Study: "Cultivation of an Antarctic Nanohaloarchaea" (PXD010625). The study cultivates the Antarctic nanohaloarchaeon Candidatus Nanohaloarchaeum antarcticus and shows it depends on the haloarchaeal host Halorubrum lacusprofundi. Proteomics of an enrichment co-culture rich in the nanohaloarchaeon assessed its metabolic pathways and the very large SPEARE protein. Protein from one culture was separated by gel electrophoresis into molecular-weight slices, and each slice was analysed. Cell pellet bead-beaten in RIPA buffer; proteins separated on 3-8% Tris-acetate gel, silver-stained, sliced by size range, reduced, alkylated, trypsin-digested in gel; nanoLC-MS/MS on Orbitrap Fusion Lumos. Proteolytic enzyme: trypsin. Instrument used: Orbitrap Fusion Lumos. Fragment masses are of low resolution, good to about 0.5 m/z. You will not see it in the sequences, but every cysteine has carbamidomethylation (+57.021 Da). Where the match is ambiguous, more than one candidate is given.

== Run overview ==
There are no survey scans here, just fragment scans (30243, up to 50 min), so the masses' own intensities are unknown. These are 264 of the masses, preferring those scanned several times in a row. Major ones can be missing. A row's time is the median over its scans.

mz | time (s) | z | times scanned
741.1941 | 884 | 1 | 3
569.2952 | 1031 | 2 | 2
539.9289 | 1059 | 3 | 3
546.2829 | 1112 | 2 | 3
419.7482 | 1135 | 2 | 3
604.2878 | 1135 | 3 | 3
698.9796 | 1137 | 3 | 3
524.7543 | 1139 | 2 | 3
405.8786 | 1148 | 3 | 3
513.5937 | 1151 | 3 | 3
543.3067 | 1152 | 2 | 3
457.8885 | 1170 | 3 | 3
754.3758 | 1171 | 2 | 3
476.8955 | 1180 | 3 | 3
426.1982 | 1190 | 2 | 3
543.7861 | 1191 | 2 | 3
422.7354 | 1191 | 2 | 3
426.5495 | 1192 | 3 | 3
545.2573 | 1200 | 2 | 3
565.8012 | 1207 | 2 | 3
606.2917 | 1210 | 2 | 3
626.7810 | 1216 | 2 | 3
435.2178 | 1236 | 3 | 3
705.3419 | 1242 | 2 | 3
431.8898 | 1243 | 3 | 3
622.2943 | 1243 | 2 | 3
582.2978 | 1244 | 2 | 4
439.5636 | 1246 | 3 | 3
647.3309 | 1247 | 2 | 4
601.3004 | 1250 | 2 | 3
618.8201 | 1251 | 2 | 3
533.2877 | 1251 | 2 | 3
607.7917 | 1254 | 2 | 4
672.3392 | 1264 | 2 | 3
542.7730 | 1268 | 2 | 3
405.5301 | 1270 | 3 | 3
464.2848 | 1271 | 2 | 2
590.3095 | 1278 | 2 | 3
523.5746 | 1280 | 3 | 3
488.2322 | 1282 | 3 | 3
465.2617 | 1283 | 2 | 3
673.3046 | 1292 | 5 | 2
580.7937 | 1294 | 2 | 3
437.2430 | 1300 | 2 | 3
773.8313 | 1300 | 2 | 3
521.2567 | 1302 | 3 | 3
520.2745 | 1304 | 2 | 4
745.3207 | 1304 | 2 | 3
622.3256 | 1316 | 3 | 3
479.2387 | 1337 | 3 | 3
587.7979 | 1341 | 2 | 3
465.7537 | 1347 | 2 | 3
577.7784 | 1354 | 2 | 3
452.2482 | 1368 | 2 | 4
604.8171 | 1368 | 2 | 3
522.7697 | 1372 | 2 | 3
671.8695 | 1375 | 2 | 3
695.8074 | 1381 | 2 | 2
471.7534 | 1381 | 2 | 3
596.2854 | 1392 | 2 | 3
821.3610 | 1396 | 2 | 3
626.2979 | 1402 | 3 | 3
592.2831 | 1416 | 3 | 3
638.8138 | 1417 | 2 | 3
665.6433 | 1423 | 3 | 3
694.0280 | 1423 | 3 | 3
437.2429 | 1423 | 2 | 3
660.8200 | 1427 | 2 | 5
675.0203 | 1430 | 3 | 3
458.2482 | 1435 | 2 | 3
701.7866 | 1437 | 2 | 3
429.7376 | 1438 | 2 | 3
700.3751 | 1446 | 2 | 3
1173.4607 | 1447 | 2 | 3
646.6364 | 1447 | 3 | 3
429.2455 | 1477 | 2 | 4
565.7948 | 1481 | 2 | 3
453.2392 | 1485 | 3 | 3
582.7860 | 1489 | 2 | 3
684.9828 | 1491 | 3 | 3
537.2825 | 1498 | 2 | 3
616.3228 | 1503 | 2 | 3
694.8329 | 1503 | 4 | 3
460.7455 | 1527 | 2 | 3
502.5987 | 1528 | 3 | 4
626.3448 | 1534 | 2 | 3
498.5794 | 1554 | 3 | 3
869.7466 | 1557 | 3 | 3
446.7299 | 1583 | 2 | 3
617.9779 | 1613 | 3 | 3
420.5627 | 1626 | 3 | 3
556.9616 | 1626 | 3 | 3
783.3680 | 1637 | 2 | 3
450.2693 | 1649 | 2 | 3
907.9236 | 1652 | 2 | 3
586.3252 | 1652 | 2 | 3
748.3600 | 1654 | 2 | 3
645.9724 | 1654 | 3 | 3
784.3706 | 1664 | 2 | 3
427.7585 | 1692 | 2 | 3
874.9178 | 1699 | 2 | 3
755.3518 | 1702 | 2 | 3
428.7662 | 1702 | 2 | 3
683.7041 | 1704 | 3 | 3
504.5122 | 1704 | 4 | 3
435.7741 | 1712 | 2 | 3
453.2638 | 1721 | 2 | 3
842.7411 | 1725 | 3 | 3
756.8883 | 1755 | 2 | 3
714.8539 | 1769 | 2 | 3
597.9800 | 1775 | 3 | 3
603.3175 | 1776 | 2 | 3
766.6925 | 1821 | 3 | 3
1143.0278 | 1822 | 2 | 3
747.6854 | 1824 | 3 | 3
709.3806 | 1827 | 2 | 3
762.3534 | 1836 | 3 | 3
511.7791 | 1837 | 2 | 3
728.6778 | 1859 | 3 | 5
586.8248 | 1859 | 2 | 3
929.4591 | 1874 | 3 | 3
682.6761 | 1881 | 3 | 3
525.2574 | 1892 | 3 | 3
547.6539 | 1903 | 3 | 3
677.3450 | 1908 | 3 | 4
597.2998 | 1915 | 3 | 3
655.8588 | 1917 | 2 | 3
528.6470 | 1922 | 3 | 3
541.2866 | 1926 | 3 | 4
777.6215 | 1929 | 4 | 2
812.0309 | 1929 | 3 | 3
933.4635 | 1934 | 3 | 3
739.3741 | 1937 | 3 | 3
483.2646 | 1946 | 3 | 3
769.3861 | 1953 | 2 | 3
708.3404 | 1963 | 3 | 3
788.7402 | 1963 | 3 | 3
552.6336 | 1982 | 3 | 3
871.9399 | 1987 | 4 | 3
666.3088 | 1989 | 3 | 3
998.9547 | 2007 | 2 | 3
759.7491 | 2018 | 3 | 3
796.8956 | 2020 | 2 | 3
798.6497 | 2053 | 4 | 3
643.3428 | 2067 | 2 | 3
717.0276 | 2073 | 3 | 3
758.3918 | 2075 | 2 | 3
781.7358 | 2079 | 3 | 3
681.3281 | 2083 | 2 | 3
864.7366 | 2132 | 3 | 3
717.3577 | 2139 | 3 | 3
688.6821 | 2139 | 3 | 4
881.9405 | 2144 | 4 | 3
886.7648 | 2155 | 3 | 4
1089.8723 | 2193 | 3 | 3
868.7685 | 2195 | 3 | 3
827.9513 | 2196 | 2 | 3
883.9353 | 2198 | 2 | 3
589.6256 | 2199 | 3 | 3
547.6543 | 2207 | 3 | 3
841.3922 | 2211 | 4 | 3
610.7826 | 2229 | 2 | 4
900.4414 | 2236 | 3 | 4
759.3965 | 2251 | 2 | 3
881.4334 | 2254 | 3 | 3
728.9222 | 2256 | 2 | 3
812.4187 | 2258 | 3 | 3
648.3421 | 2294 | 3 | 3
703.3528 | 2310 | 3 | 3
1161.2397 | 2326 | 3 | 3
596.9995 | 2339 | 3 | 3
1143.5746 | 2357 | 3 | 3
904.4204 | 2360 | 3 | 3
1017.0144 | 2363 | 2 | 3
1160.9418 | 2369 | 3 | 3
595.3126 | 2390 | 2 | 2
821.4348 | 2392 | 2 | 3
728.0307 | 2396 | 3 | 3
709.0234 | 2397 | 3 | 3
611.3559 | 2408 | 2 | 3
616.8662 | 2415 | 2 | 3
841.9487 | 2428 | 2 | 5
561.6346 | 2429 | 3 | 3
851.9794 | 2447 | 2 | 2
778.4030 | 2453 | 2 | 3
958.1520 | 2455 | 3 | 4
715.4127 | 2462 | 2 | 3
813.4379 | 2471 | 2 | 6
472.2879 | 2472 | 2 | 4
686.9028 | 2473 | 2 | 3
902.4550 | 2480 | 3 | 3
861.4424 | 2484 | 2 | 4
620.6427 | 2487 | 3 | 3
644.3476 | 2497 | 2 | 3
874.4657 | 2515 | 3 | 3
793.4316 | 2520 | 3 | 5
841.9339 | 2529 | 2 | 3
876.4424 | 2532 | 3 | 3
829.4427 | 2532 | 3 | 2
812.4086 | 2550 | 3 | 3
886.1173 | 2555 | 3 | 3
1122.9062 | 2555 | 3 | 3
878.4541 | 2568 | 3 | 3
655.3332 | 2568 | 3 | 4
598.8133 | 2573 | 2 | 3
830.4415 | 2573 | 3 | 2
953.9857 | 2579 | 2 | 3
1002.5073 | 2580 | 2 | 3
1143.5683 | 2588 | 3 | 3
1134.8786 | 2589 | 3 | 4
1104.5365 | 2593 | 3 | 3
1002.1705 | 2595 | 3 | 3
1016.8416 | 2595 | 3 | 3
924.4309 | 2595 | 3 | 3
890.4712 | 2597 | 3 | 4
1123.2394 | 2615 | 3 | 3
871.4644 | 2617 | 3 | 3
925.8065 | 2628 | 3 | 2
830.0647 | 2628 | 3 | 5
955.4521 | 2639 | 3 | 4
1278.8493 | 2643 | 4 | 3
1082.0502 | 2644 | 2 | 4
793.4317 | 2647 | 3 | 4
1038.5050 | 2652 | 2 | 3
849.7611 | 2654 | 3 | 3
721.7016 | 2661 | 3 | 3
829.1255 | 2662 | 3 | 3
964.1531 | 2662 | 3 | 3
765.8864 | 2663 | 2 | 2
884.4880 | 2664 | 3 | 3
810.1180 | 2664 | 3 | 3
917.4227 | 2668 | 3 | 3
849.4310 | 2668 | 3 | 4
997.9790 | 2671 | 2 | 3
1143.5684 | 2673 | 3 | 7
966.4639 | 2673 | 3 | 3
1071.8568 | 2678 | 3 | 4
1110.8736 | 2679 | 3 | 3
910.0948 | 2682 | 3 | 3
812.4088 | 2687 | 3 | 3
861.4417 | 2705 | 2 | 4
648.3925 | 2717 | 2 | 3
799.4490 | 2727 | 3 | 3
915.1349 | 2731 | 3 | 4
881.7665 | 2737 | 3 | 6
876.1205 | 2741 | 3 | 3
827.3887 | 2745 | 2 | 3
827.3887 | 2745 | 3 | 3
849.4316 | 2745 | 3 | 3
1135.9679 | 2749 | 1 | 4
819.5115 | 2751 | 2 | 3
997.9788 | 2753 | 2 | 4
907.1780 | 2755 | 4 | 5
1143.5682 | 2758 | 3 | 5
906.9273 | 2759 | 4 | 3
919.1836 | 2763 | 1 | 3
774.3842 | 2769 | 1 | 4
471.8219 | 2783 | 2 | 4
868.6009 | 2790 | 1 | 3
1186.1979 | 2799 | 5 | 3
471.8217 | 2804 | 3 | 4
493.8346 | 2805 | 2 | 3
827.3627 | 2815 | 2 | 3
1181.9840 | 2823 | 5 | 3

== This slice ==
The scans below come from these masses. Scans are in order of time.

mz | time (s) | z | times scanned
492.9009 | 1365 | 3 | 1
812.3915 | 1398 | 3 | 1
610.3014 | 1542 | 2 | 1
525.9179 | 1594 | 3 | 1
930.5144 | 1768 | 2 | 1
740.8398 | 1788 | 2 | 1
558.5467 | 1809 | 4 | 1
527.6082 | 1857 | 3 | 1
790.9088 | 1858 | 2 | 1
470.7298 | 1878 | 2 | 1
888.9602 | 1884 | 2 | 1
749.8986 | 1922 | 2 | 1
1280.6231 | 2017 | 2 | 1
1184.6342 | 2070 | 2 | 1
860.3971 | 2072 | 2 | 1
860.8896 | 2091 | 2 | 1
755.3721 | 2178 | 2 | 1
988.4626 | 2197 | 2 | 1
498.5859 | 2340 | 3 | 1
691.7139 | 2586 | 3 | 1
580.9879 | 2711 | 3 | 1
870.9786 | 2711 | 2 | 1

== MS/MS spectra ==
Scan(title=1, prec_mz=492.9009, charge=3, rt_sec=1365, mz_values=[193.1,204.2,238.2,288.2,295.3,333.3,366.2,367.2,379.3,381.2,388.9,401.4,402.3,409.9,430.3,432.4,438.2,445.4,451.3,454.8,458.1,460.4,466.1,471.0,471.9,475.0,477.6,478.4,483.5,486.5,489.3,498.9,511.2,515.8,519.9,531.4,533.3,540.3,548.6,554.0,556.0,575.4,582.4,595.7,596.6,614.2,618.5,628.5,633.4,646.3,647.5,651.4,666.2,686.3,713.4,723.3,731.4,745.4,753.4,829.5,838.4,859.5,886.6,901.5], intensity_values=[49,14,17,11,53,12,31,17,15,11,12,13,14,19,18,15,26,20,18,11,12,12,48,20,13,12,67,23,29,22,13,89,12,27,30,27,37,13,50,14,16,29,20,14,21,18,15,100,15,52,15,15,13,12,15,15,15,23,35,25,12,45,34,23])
Candidates, best first: no confident match

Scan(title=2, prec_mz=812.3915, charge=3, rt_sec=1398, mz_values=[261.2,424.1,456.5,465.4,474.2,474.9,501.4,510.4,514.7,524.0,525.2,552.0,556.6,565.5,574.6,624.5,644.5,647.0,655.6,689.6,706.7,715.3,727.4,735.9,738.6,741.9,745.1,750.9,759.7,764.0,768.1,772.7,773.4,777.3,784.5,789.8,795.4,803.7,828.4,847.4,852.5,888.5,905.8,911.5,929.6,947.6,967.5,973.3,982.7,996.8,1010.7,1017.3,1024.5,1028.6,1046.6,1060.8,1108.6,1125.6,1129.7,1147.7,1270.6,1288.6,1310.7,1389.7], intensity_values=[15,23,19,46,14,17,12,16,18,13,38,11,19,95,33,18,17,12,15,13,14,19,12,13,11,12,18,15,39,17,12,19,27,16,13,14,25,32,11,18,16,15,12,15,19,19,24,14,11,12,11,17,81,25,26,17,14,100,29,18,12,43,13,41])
Candidates, best first: {"LQQHHTTTVTYTGDNNVTYNK": "99%"}
Ion assignments:
y2: 261.2
y3: 424.1
y4: 525.2
y5: 624.5
y6: 738.6
y7: 852.5
y8: 967.5
y9: 1024.5
y10: 1125.6
y11: 1288.6
y12: 1389.7
y13++: 745.1
y14++: 795.4
y18+++: 689.6
b5: 644.5
b8: 947.6
b8++: 474.2
b9: 1046.6
b9++: 524.0
b10: 1147.7
b10++: 574.6
b11: 1310.7
b12++: 706.7
b20+++: 764.0
b6-H2O: 727.4
b7-H2O: 828.4
b8-H2O: 929.6
b9-H2O: 1028.6
b10-H2O++: 565.5
b11-H2O++: 647.0

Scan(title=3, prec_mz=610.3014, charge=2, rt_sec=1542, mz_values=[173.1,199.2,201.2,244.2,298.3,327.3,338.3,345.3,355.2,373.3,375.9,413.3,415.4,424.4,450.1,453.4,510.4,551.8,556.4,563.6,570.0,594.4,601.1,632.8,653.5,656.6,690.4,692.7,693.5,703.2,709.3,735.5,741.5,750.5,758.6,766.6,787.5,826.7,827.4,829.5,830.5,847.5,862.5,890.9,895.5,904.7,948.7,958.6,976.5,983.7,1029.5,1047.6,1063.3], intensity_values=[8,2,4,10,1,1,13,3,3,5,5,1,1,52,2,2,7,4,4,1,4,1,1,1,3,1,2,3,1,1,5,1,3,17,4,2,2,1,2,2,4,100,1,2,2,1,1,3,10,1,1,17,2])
Candidates, best first: {"TAAEPPTVDYR": "99%"}
Ion assignments:
y2: 338.3
y3: 453.4
y5: 653.5
y6: 750.5
y6++: 375.9
y7: 847.5
y7++: 424.4
y8: 976.5
y9: 1047.6
b2: 173.1
b3: 244.2
b4: 373.3
y7-H2O: 829.5
y7-NH3: 830.5
y8-H2O: 958.6
b4-H2O: 355.2
a4: 345.3

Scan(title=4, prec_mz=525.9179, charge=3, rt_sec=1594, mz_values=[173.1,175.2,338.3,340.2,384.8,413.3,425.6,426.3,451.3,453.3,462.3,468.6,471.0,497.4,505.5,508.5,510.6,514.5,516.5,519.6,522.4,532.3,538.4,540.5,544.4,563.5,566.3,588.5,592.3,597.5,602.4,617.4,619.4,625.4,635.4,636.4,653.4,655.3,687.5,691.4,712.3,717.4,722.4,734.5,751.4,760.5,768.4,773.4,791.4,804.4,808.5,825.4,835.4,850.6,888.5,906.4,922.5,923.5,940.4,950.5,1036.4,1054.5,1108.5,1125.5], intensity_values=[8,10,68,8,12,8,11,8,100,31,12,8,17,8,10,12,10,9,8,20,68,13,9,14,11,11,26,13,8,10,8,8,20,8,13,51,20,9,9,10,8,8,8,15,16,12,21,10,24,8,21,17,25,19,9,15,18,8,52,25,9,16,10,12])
Candidates, best first: {"LSHDLSDGDNALYR": "99%"}
Ion assignments:
y1: 175.2
y3: 451.3
y4: 522.4
y5: 636.4
y6: 751.4
y7: 808.5
y8++: 462.3
b4: 453.3
b5: 566.3
b6: 653.4
b7: 768.4
b7++: 384.8
b8: 825.4
b8++: 413.3
b9: 940.4
b9++: 471.0
b10: 1054.5
b11: 1125.5
b11++: 563.5
y5-NH3: 619.4
y6-NH3: 734.5
y7-NH3: 791.4
y8-NH3: 906.4
b6-H2O: 635.4
b9-H2O: 922.5
a2: 173.1
a5: 538.4
a6: 625.4
y2 or b3: 338.3

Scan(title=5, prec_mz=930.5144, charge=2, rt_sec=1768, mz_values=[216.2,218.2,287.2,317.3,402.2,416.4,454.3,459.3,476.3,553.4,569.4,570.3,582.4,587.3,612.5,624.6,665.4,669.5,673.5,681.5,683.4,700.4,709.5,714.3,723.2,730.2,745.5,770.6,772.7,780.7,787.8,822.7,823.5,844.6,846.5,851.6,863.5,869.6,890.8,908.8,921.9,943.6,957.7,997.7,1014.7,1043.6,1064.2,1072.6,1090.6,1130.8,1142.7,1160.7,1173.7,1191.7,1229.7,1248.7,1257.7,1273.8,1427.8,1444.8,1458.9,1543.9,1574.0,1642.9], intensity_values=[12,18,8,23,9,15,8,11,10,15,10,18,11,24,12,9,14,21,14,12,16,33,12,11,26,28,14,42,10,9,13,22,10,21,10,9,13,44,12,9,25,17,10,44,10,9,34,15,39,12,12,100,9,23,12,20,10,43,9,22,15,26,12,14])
Candidates, best first: not identified

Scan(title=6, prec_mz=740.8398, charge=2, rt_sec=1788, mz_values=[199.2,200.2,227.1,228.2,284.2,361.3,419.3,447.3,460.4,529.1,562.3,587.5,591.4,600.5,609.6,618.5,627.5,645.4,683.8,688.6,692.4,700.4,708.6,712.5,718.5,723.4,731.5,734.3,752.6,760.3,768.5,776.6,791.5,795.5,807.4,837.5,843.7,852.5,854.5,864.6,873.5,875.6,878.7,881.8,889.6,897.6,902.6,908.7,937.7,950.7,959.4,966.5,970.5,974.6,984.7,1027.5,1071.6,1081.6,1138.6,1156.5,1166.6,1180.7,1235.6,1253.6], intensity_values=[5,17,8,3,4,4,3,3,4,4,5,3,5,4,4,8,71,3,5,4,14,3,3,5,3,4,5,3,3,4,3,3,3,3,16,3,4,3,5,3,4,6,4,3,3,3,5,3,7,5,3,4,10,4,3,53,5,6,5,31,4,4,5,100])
Candidates, best first: {"NLPEGYDTMVGER": "99%"}
Ion assignments:
y3: 361.3
y4: 460.4
y5: 591.4
y6: 692.4
y7: 807.4
y8: 970.5
y9: 1027.5
y10: 1156.5
y11: 1253.6
y11++: 627.5
y10-H2O: 1138.6
y11-H2O: 1235.6
a2: 200.2

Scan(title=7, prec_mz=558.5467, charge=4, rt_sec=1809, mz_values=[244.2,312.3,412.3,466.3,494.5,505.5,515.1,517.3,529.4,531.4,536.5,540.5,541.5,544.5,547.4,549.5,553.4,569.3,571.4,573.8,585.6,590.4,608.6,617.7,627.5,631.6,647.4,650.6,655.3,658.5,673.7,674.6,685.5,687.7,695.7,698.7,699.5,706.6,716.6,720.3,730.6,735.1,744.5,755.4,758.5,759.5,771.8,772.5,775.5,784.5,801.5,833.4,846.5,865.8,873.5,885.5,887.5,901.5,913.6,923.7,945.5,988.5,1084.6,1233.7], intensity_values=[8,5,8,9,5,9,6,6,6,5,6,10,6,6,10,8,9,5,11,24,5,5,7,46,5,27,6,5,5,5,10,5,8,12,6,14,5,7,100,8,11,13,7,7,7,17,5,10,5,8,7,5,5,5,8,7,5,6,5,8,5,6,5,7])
Candidates, best first: {"GDVTNEGVLLPSTTHDHLVVK": "90%"}
Ion assignments:
y11: 1233.7
y11++: 617.7
y11+++: 412.3
y12++: 673.7
y13++: 730.6
b8: 772.5
b9: 885.5
b17++: 887.5
b7-H2O: 655.3
b8-NH3: 755.4

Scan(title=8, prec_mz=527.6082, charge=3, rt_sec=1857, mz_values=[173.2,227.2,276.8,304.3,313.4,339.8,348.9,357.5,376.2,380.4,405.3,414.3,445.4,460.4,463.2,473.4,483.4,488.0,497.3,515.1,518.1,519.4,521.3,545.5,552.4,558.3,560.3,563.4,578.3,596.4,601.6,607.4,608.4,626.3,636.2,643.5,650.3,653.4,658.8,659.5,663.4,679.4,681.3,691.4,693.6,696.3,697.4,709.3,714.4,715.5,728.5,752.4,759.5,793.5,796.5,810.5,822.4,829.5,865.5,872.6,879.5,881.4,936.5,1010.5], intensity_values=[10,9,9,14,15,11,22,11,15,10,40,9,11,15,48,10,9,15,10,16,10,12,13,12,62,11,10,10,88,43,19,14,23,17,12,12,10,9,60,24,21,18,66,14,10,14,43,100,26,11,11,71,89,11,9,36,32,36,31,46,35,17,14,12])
Candidates, best first: {"TGKPVLYLMDSSGGR": "99%"}
Ion assignments:
y4: 376.2
y5: 463.2
y6: 578.3
y7: 709.3
y8: 822.4
b5: 483.4
b6: 596.4
b7: 759.5
b7++: 380.4
b8: 872.6
y7-H2O: 691.4

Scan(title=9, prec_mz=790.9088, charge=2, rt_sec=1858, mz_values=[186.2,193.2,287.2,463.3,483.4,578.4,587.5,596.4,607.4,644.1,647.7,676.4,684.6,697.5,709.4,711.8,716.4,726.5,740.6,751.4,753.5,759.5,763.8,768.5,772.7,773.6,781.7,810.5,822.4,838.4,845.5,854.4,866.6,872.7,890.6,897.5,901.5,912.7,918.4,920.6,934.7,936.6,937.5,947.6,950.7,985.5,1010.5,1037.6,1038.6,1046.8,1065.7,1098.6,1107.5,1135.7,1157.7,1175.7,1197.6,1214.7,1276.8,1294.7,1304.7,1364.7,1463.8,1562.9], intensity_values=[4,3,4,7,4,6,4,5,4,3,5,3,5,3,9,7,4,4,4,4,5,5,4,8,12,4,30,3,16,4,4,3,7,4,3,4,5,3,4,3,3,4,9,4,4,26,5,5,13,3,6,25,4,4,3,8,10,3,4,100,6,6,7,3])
The same neutral mass as scan 8, in a different charge state and at about the same time. The peaks in common include scan 8's b5, b6, b7, b8, y5, y7 and y8.
Candidates, best first: {"TGKPVLYLMDSSGGR": "99%"}
Ion assignments:
y5: 463.3
y7: 709.4
y8: 822.4
y9: 985.5
y10: 1098.6
y11: 1197.6
y12: 1294.7
y14++: 740.6
b3: 287.2
b5: 483.4
b6: 596.4
b7: 759.5
b8: 872.7
y12-H2O: 1276.8
precursor-H2O++: 781.7

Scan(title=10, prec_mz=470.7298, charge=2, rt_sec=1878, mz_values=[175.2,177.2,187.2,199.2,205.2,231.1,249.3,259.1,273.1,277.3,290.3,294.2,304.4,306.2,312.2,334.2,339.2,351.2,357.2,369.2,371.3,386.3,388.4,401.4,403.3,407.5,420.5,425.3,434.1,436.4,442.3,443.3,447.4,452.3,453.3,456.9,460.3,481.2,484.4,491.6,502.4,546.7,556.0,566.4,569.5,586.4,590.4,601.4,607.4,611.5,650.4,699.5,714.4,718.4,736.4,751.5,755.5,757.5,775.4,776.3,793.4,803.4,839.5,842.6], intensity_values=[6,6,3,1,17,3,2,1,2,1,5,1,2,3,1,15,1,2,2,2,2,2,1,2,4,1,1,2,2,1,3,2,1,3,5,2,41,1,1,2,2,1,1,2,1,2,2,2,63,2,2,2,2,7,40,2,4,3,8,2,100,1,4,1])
Candidates, best first: {"FGEFGLDR": "99%"}
Ion assignments:
y1: 175.2
y2: 290.3
y3: 403.3
y4: 460.3
y5: 607.4
y5++: 304.4
y6: 736.4
y7: 793.4
b2: 205.2
b3: 334.2
y2-NH3: 273.1
y4-H2O: 442.3
y5-NH3: 590.4
y6-H2O: 718.4
y7-H2O: 775.4
b2-H2O: 187.2
a2: 177.2
a3: 306.2
a4: 453.3
y7-H2O M+1: 776.3

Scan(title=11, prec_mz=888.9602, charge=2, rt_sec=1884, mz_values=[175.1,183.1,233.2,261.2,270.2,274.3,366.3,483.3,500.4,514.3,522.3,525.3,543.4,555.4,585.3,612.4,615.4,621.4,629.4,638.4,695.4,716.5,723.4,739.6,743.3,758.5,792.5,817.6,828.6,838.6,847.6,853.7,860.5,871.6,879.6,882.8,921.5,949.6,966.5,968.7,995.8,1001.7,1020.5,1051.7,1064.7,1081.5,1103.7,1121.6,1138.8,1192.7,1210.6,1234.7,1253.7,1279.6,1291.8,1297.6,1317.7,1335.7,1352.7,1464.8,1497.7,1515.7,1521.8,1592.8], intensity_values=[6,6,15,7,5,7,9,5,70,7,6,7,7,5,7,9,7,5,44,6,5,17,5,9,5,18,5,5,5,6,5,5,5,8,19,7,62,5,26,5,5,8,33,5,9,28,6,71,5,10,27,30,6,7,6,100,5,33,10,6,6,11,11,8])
Candidates, best first: {"ALAGETLTVYEPGTQAR": "99%"}
Ion assignments:
y1: 175.1
y6: 629.4
y7: 758.5
y8: 921.5
y9: 1020.5
y10: 1121.6
y11: 1234.7
y12: 1335.7
y13: 1464.8
y14: 1521.8
y15: 1592.8
y16++: 853.7
b6: 543.4
y5-H2O: 514.3
y6-NH3: 612.4
y10-H2O: 1103.7
y12-H2O: 1317.7
b6-H2O: 525.3
b7-H2O: 638.4
b8-H2O: 739.6
b9-H2O: 838.6
b10-H2O: 1001.7
a9: 828.6

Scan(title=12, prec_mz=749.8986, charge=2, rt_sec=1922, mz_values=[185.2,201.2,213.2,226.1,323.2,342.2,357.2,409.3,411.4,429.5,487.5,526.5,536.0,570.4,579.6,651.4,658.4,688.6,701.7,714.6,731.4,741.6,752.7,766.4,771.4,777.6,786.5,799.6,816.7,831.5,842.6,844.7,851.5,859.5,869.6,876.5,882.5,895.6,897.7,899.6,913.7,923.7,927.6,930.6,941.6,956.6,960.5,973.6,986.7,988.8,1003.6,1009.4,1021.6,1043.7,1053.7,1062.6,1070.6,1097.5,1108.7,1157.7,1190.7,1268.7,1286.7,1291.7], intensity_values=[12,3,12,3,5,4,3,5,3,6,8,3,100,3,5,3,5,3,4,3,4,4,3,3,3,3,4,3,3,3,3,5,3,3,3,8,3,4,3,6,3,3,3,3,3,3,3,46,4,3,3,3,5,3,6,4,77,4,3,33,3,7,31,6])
Candidates, best first: {"VLESPPEPIQSFR": "99%"}
Ion assignments:
y3: 409.3
y7: 876.5
y8: 973.6
y8++: 487.5
y9: 1070.6
y9++: 536.0
y10: 1157.7
y11: 1286.7
b2: 213.2
b3: 342.2
b5: 526.5
y7-NH3: 859.5
y9-NH3: 1053.7
y11-H2O: 1268.7
b4-H2O: 411.4
b8-H2O: 831.5
a2: 185.2
a10: 1062.6

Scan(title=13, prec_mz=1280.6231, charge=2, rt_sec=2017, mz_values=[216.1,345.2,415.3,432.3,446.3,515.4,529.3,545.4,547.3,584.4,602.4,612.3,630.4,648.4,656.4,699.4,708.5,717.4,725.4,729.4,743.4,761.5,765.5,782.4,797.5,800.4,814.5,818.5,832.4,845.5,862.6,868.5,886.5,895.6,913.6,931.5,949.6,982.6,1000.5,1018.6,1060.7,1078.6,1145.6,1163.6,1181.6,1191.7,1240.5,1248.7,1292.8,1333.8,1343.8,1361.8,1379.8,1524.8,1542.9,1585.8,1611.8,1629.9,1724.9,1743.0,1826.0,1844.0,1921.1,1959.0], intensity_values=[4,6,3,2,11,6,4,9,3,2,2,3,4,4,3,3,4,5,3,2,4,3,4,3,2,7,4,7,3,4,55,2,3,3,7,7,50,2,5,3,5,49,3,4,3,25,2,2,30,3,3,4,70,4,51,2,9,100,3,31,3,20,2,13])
Candidates, best first: {"AVSQESDTLSYSTIESPGYVGTIR": "99%"}
Ion assignments:
y4: 446.3
y5: 545.4
y6: 708.5
y7: 765.5
y8: 862.6
y9: 949.6
y10: 1078.6
y11: 1191.7
y12: 1292.8
y13: 1379.8
y14: 1542.9
y15: 1629.9
y16: 1743.0
y17: 1844.0
y18: 1959.0
b5: 515.4
b6: 602.4
b7: 717.4
b8: 818.5
b10: 1018.6
b11: 1181.6
b15: 1611.8
y8-NH3: 845.5
y10-H2O: 1060.7
y13-H2O: 1361.8
y14-H2O: 1524.8
y16-H2O: 1724.9
y17-H2O: 1826.0
b6-H2O: 584.4
b7-H2O: 699.4
b8-H2O: 800.4
b9-H2O: 913.6
b10-H2O: 1000.5
b11-H2O: 1163.6

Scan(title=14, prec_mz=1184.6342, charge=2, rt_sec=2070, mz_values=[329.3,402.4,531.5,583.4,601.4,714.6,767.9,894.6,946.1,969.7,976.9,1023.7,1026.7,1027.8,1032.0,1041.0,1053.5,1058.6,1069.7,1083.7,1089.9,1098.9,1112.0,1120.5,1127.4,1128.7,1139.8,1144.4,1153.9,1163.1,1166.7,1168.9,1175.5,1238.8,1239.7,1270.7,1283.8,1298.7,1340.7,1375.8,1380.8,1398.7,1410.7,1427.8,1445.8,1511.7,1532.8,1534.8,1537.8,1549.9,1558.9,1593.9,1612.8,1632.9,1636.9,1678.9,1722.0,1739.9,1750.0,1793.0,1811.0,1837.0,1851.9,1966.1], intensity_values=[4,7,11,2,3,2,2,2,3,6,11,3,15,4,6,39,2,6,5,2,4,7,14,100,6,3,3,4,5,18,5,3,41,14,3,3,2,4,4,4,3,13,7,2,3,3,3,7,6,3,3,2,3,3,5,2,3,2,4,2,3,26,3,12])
Candidates, best first: {"TADSLLLVRPDYTIYDEVRK picked at isotope +1": "99%"}
Ion assignments:
y3: 402.4
y4: 531.5
y8: 1023.7
y11: 1398.7
y17++: 1041.0
b6: 601.4
b7: 714.6
b9: 969.7
b13: 1445.8
b14: 1558.9
b15: 1722.0
b16: 1837.0
b17: 1966.1
y10-H2O: 1283.8
y11-H2O: 1380.8
y12-NH3: 1537.8
y13-NH3: 1636.9
y14-NH3: 1750.0
b6-H2O: 583.4
b13-H2O: 1427.8
precursor-H2O++: 1175.5

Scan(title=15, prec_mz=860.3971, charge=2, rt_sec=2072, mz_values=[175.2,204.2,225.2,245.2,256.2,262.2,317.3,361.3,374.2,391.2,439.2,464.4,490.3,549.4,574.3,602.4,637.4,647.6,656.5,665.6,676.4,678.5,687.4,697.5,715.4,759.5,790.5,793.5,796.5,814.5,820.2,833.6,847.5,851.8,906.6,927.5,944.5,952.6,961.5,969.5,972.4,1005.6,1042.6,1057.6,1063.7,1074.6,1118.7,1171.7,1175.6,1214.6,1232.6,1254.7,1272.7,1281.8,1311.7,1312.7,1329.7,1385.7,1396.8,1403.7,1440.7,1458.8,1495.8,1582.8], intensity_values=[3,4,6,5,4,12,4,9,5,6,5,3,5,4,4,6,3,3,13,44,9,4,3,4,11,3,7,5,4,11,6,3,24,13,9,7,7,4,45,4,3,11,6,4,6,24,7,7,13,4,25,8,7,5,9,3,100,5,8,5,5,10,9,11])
Candidates, best first: {"FNEPGTLNGNWEWR": "99%"}
Ion assignments:
y1: 175.2
y2: 361.3
y3: 490.3
y4: 676.4
y5: 790.5
y6: 847.5
y7: 961.5
y8: 1074.6
y9: 1175.6
y10: 1232.6
y11: 1329.7
y11++: 665.6
y12: 1458.8
b2: 262.2
b3: 391.2
b7: 759.5
y7-NH3: 944.5
y8-NH3: 1057.6
y10-H2O: 1214.6
y11-H2O: 1311.7
y11-H2O++: 656.5
y12-H2O: 1440.7
b2-NH3: 245.2
b3-NH3: 374.2
precursor-H2O++: 851.8

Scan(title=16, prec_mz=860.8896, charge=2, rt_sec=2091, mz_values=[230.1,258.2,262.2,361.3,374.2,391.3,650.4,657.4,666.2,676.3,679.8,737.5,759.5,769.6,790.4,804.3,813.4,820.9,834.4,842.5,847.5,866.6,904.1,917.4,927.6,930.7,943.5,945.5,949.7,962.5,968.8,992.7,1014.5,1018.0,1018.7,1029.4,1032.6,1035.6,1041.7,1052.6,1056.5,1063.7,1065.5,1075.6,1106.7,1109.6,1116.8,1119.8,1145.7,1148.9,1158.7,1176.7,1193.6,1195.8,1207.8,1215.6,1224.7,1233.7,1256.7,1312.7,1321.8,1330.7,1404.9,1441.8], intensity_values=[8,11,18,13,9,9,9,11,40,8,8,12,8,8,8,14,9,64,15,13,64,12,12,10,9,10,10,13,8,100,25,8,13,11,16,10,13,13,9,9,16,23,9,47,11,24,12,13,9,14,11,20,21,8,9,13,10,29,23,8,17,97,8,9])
Relative to scan 15, the neutral mass is about 0.98 Da heavier. Shared peaks include that scan's b2, b3, b7, y2, y4, y5 and y6.
Candidates, best first: {"FNEPGTLN(deam)GNWEWR": "99%"}
Ion assignments:
y2: 361.3
y4: 676.3
y5: 790.4
y6: 847.5
y7: 962.5
y8: 1075.6
y9: 1176.7
y10: 1233.7
y11: 1330.7
y11++: 666.2
b2: 262.2
b3: 391.3
b7: 759.5
y7-NH3: 945.5
y10-H2O: 1215.6
y11-H2O: 1312.7
y12-H2O: 1441.8
b3-NH3: 374.2

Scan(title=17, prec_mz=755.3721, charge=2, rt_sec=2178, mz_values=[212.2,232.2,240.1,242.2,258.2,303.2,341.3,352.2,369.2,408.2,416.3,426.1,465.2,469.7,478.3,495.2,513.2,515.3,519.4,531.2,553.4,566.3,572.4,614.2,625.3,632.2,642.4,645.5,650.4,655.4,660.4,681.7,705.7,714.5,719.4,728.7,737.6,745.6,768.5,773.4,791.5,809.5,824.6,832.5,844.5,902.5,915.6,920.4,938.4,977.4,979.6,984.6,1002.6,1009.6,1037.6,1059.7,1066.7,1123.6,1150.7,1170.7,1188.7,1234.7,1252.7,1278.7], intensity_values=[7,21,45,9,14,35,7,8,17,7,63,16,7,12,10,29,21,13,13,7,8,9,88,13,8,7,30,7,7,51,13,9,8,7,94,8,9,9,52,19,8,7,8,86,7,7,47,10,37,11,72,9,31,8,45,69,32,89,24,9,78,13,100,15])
Candidates, best first: {"EQEGSFLM(ox)GVLAGR": "99%"}
Ion assignments:
y2: 232.2
y3: 303.2
y4: 416.3
y5: 515.3
y6: 572.4
y7: 719.4
y8: 832.5
y9: 979.6
y10: 1066.7
y11: 1123.6
y12: 1252.7
b2: 258.2
b5: 531.2
b7: 791.5
b8: 938.4
b12: 1278.7
y11-H2O++: 553.4
y12-H2O: 1234.7
b2-H2O: 240.1
b3-H2O: 369.2
b4-H2O: 426.1
b5-H2O: 513.2
b6-H2O: 660.4
b7-H2O: 773.4
b8-H2O: 920.4
b9-H2O: 977.4
a6: 650.4

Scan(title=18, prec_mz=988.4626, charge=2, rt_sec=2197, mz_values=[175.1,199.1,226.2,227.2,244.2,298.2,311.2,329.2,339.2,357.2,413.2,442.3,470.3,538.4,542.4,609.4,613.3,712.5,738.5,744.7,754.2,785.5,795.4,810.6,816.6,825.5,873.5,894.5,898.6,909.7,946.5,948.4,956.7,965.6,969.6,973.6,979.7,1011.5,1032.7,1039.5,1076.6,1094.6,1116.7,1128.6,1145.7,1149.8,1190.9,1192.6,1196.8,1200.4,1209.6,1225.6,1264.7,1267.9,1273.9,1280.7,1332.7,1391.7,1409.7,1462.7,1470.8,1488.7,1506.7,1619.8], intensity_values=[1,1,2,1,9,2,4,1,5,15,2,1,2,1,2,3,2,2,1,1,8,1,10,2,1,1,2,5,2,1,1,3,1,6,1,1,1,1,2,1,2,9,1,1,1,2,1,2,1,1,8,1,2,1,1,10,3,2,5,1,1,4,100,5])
Candidates, best first: {"ENLLPEADEAVGEAFTDR": "99%"}
Ion assignments:
y4: 538.4
y5: 609.4
y7: 795.4
y8: 894.5
y9: 965.6
y10: 1094.6
y11: 1209.6
y12: 1280.7
y13: 1409.7
y14: 1506.7
y14++: 754.2
y15: 1619.8
b2: 244.2
b3: 357.2
b9: 1011.5
y9-NH3: 948.4
y14-H2O: 1488.7
b3-H2O: 339.2

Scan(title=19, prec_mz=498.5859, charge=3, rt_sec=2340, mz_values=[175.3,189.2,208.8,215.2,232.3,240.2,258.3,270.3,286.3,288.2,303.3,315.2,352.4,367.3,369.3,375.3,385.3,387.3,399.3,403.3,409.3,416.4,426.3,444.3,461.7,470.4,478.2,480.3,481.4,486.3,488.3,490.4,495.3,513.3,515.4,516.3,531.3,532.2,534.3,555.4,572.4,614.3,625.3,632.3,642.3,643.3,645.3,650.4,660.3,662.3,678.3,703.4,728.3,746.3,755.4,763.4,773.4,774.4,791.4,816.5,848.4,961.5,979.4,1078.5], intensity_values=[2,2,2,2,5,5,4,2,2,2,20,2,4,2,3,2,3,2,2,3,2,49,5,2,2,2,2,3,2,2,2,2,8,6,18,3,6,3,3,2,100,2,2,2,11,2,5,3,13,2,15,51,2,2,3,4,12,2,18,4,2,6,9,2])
Compared with scan 17, this peptide measures about 15.99 Da lighter. Shared peaks include scan 17's b5, b7, y2, y3, y4, y5 and y6. Moved by the same mass: scan 17's y7 to 703.4, y8 to 816.5.
Candidates, best first: {"EQEGSFLMGVLAGR": "99%"}
Ion assignments:
y2: 232.3
y3: 303.3
y4: 416.4
y5: 515.4
y6: 572.4
y7: 703.4
y7++: 352.4
y8: 816.5
b5: 531.3
b6: 678.3
b7: 791.4
b9: 979.4
b9++: 490.4
b10: 1078.5
y4-NH3: 399.3
b2-H2O: 240.2
b3-H2O: 369.3
b4-H2O: 426.3
b5-H2O: 513.3
b7-H2O: 773.4
b9-H2O: 961.5
a6: 650.4
b6-H2O or b13++: 660.3
y5 M+1: 516.3

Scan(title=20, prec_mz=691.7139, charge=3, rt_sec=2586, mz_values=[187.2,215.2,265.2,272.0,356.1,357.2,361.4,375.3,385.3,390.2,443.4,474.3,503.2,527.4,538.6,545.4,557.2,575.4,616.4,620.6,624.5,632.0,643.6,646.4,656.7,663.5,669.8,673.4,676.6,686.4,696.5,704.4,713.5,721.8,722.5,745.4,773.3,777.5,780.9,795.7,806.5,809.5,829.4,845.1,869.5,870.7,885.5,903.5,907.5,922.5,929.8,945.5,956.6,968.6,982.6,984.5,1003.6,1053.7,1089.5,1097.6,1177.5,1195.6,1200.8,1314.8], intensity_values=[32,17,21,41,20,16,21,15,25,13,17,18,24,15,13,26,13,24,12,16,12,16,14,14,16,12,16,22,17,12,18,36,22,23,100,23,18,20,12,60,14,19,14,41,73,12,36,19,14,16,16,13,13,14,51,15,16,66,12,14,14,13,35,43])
Candidates, best first: {"DVGIVFQNFALFPHLTVR": "99%"}
Ion assignments:
y3: 375.3
y6: 722.5
y7: 869.5
y8: 982.6
y9: 1053.7
y9++: 527.4
y10: 1200.8
y11: 1314.8
y12++: 721.8
y13++: 795.7
y14++: 845.1
y16+++: 620.6
b2: 215.2
b3: 272.0
b4: 385.3
b12++: 676.6
y6-H2O: 704.4
b9-NH3: 1003.6
a2: 187.2
y7 M+1: 870.7

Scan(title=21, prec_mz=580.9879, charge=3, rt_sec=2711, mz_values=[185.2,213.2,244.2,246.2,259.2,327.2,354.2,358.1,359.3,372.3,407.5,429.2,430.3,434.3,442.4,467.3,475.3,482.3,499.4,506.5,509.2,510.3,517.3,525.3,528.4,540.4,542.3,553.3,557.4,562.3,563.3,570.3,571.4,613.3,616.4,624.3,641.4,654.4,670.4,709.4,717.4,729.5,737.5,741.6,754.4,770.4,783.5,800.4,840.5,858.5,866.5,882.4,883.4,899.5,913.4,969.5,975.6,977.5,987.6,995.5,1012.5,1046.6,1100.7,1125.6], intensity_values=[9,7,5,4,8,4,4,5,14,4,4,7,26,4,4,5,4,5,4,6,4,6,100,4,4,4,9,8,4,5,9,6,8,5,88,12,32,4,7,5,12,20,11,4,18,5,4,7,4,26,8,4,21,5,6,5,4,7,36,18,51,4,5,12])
Candidates, best first: {"VINENAIEEIVSAIAR": "99%"}
Ion assignments:
y2: 246.2
y3: 359.3
y4: 430.3
y5: 517.3
y5++: 259.2
y6: 616.4
y7: 729.5
y8: 858.5
y9: 987.6
y10: 1100.7
b2: 213.2
b3: 327.2
b5: 570.3
b6: 641.4
b7: 754.4
b8: 883.4
b8++: 442.4
b9: 1012.5
b10: 1125.6
b10++: 563.3
y5-H2O: 499.4
y9-H2O: 969.5
b5-NH3: 553.3
b6-NH3: 624.3
b7-NH3: 737.5
b8-NH3: 866.5
b9-NH3: 995.5
a2: 185.2

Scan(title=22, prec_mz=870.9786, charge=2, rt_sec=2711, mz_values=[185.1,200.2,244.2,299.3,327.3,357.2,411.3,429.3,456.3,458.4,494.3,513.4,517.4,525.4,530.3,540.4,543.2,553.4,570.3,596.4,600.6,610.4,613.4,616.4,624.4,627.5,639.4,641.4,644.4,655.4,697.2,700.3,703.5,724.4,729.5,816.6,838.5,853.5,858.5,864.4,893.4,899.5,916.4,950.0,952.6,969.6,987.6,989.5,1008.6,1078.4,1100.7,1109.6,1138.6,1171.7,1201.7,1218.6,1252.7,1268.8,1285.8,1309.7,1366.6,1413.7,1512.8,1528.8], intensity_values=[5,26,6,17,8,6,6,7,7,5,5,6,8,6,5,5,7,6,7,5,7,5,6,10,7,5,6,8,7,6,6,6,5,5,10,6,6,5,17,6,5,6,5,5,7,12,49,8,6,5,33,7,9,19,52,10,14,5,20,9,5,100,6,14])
The same neutral mass as scan 21, at another charge and at about the same time. Recurring here: that scan's b5, b6, y5, y6, y7, y8, y9 and y10.
Candidates, best first: {"VINENAIEEIVSAIAR": "99%"}
Ion assignments:
y5: 517.4
y6: 616.4
y7: 729.5
y8: 858.5
y9: 987.6
y9++: 494.3
y10: 1100.7
y11: 1171.7
y12: 1285.8
y14: 1528.8
b3: 327.3
b4: 456.3
b5: 570.3
b6: 641.4
y9-H2O: 969.6
b5-NH3: 553.4
b6-NH3: 624.4
a2: 185.1
a3: 299.3
a6: 613.4

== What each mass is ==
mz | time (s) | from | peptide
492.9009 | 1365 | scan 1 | unknown
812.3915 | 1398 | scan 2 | LQQHHTTTVTYTGDNNVTYNK
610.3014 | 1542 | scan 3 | TAAEPPTVDYR
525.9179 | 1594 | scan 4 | LSHDLSDGDNALYR
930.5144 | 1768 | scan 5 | unknown
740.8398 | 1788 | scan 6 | NLPEGYDTMVGER
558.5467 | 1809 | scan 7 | GDVTNEGVLLPSTTHDHLVVK
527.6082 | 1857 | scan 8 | TGKPVLYLMDSSGGR
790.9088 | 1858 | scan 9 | TGKPVLYLMDSSGGR
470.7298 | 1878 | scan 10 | FGEFGLDR
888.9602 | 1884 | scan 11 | ALAGETLTVYEPGTQAR
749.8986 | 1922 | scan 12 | VLESPPEPIQSFR
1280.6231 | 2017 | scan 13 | AVSQESDTLSYSTIESPGYVGTIR
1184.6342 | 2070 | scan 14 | TADSLLLVRPDYTIYDEVRK picked at isotope +1
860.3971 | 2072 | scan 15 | FNEPGTLNGNWEWR
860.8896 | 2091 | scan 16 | FNEPGTLN(deam)GNWEWR
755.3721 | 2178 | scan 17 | EQEGSFLM(ox)GVLAGR
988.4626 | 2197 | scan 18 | ENLLPEADEAVGEAFTDR
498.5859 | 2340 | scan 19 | EQEGSFLMGVLAGR
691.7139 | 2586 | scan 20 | DVGIVFQNFALFPHLTVR
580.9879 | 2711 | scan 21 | VINENAIEEIVSAIAR
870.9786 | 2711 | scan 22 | VINENAIEEIVSAIAR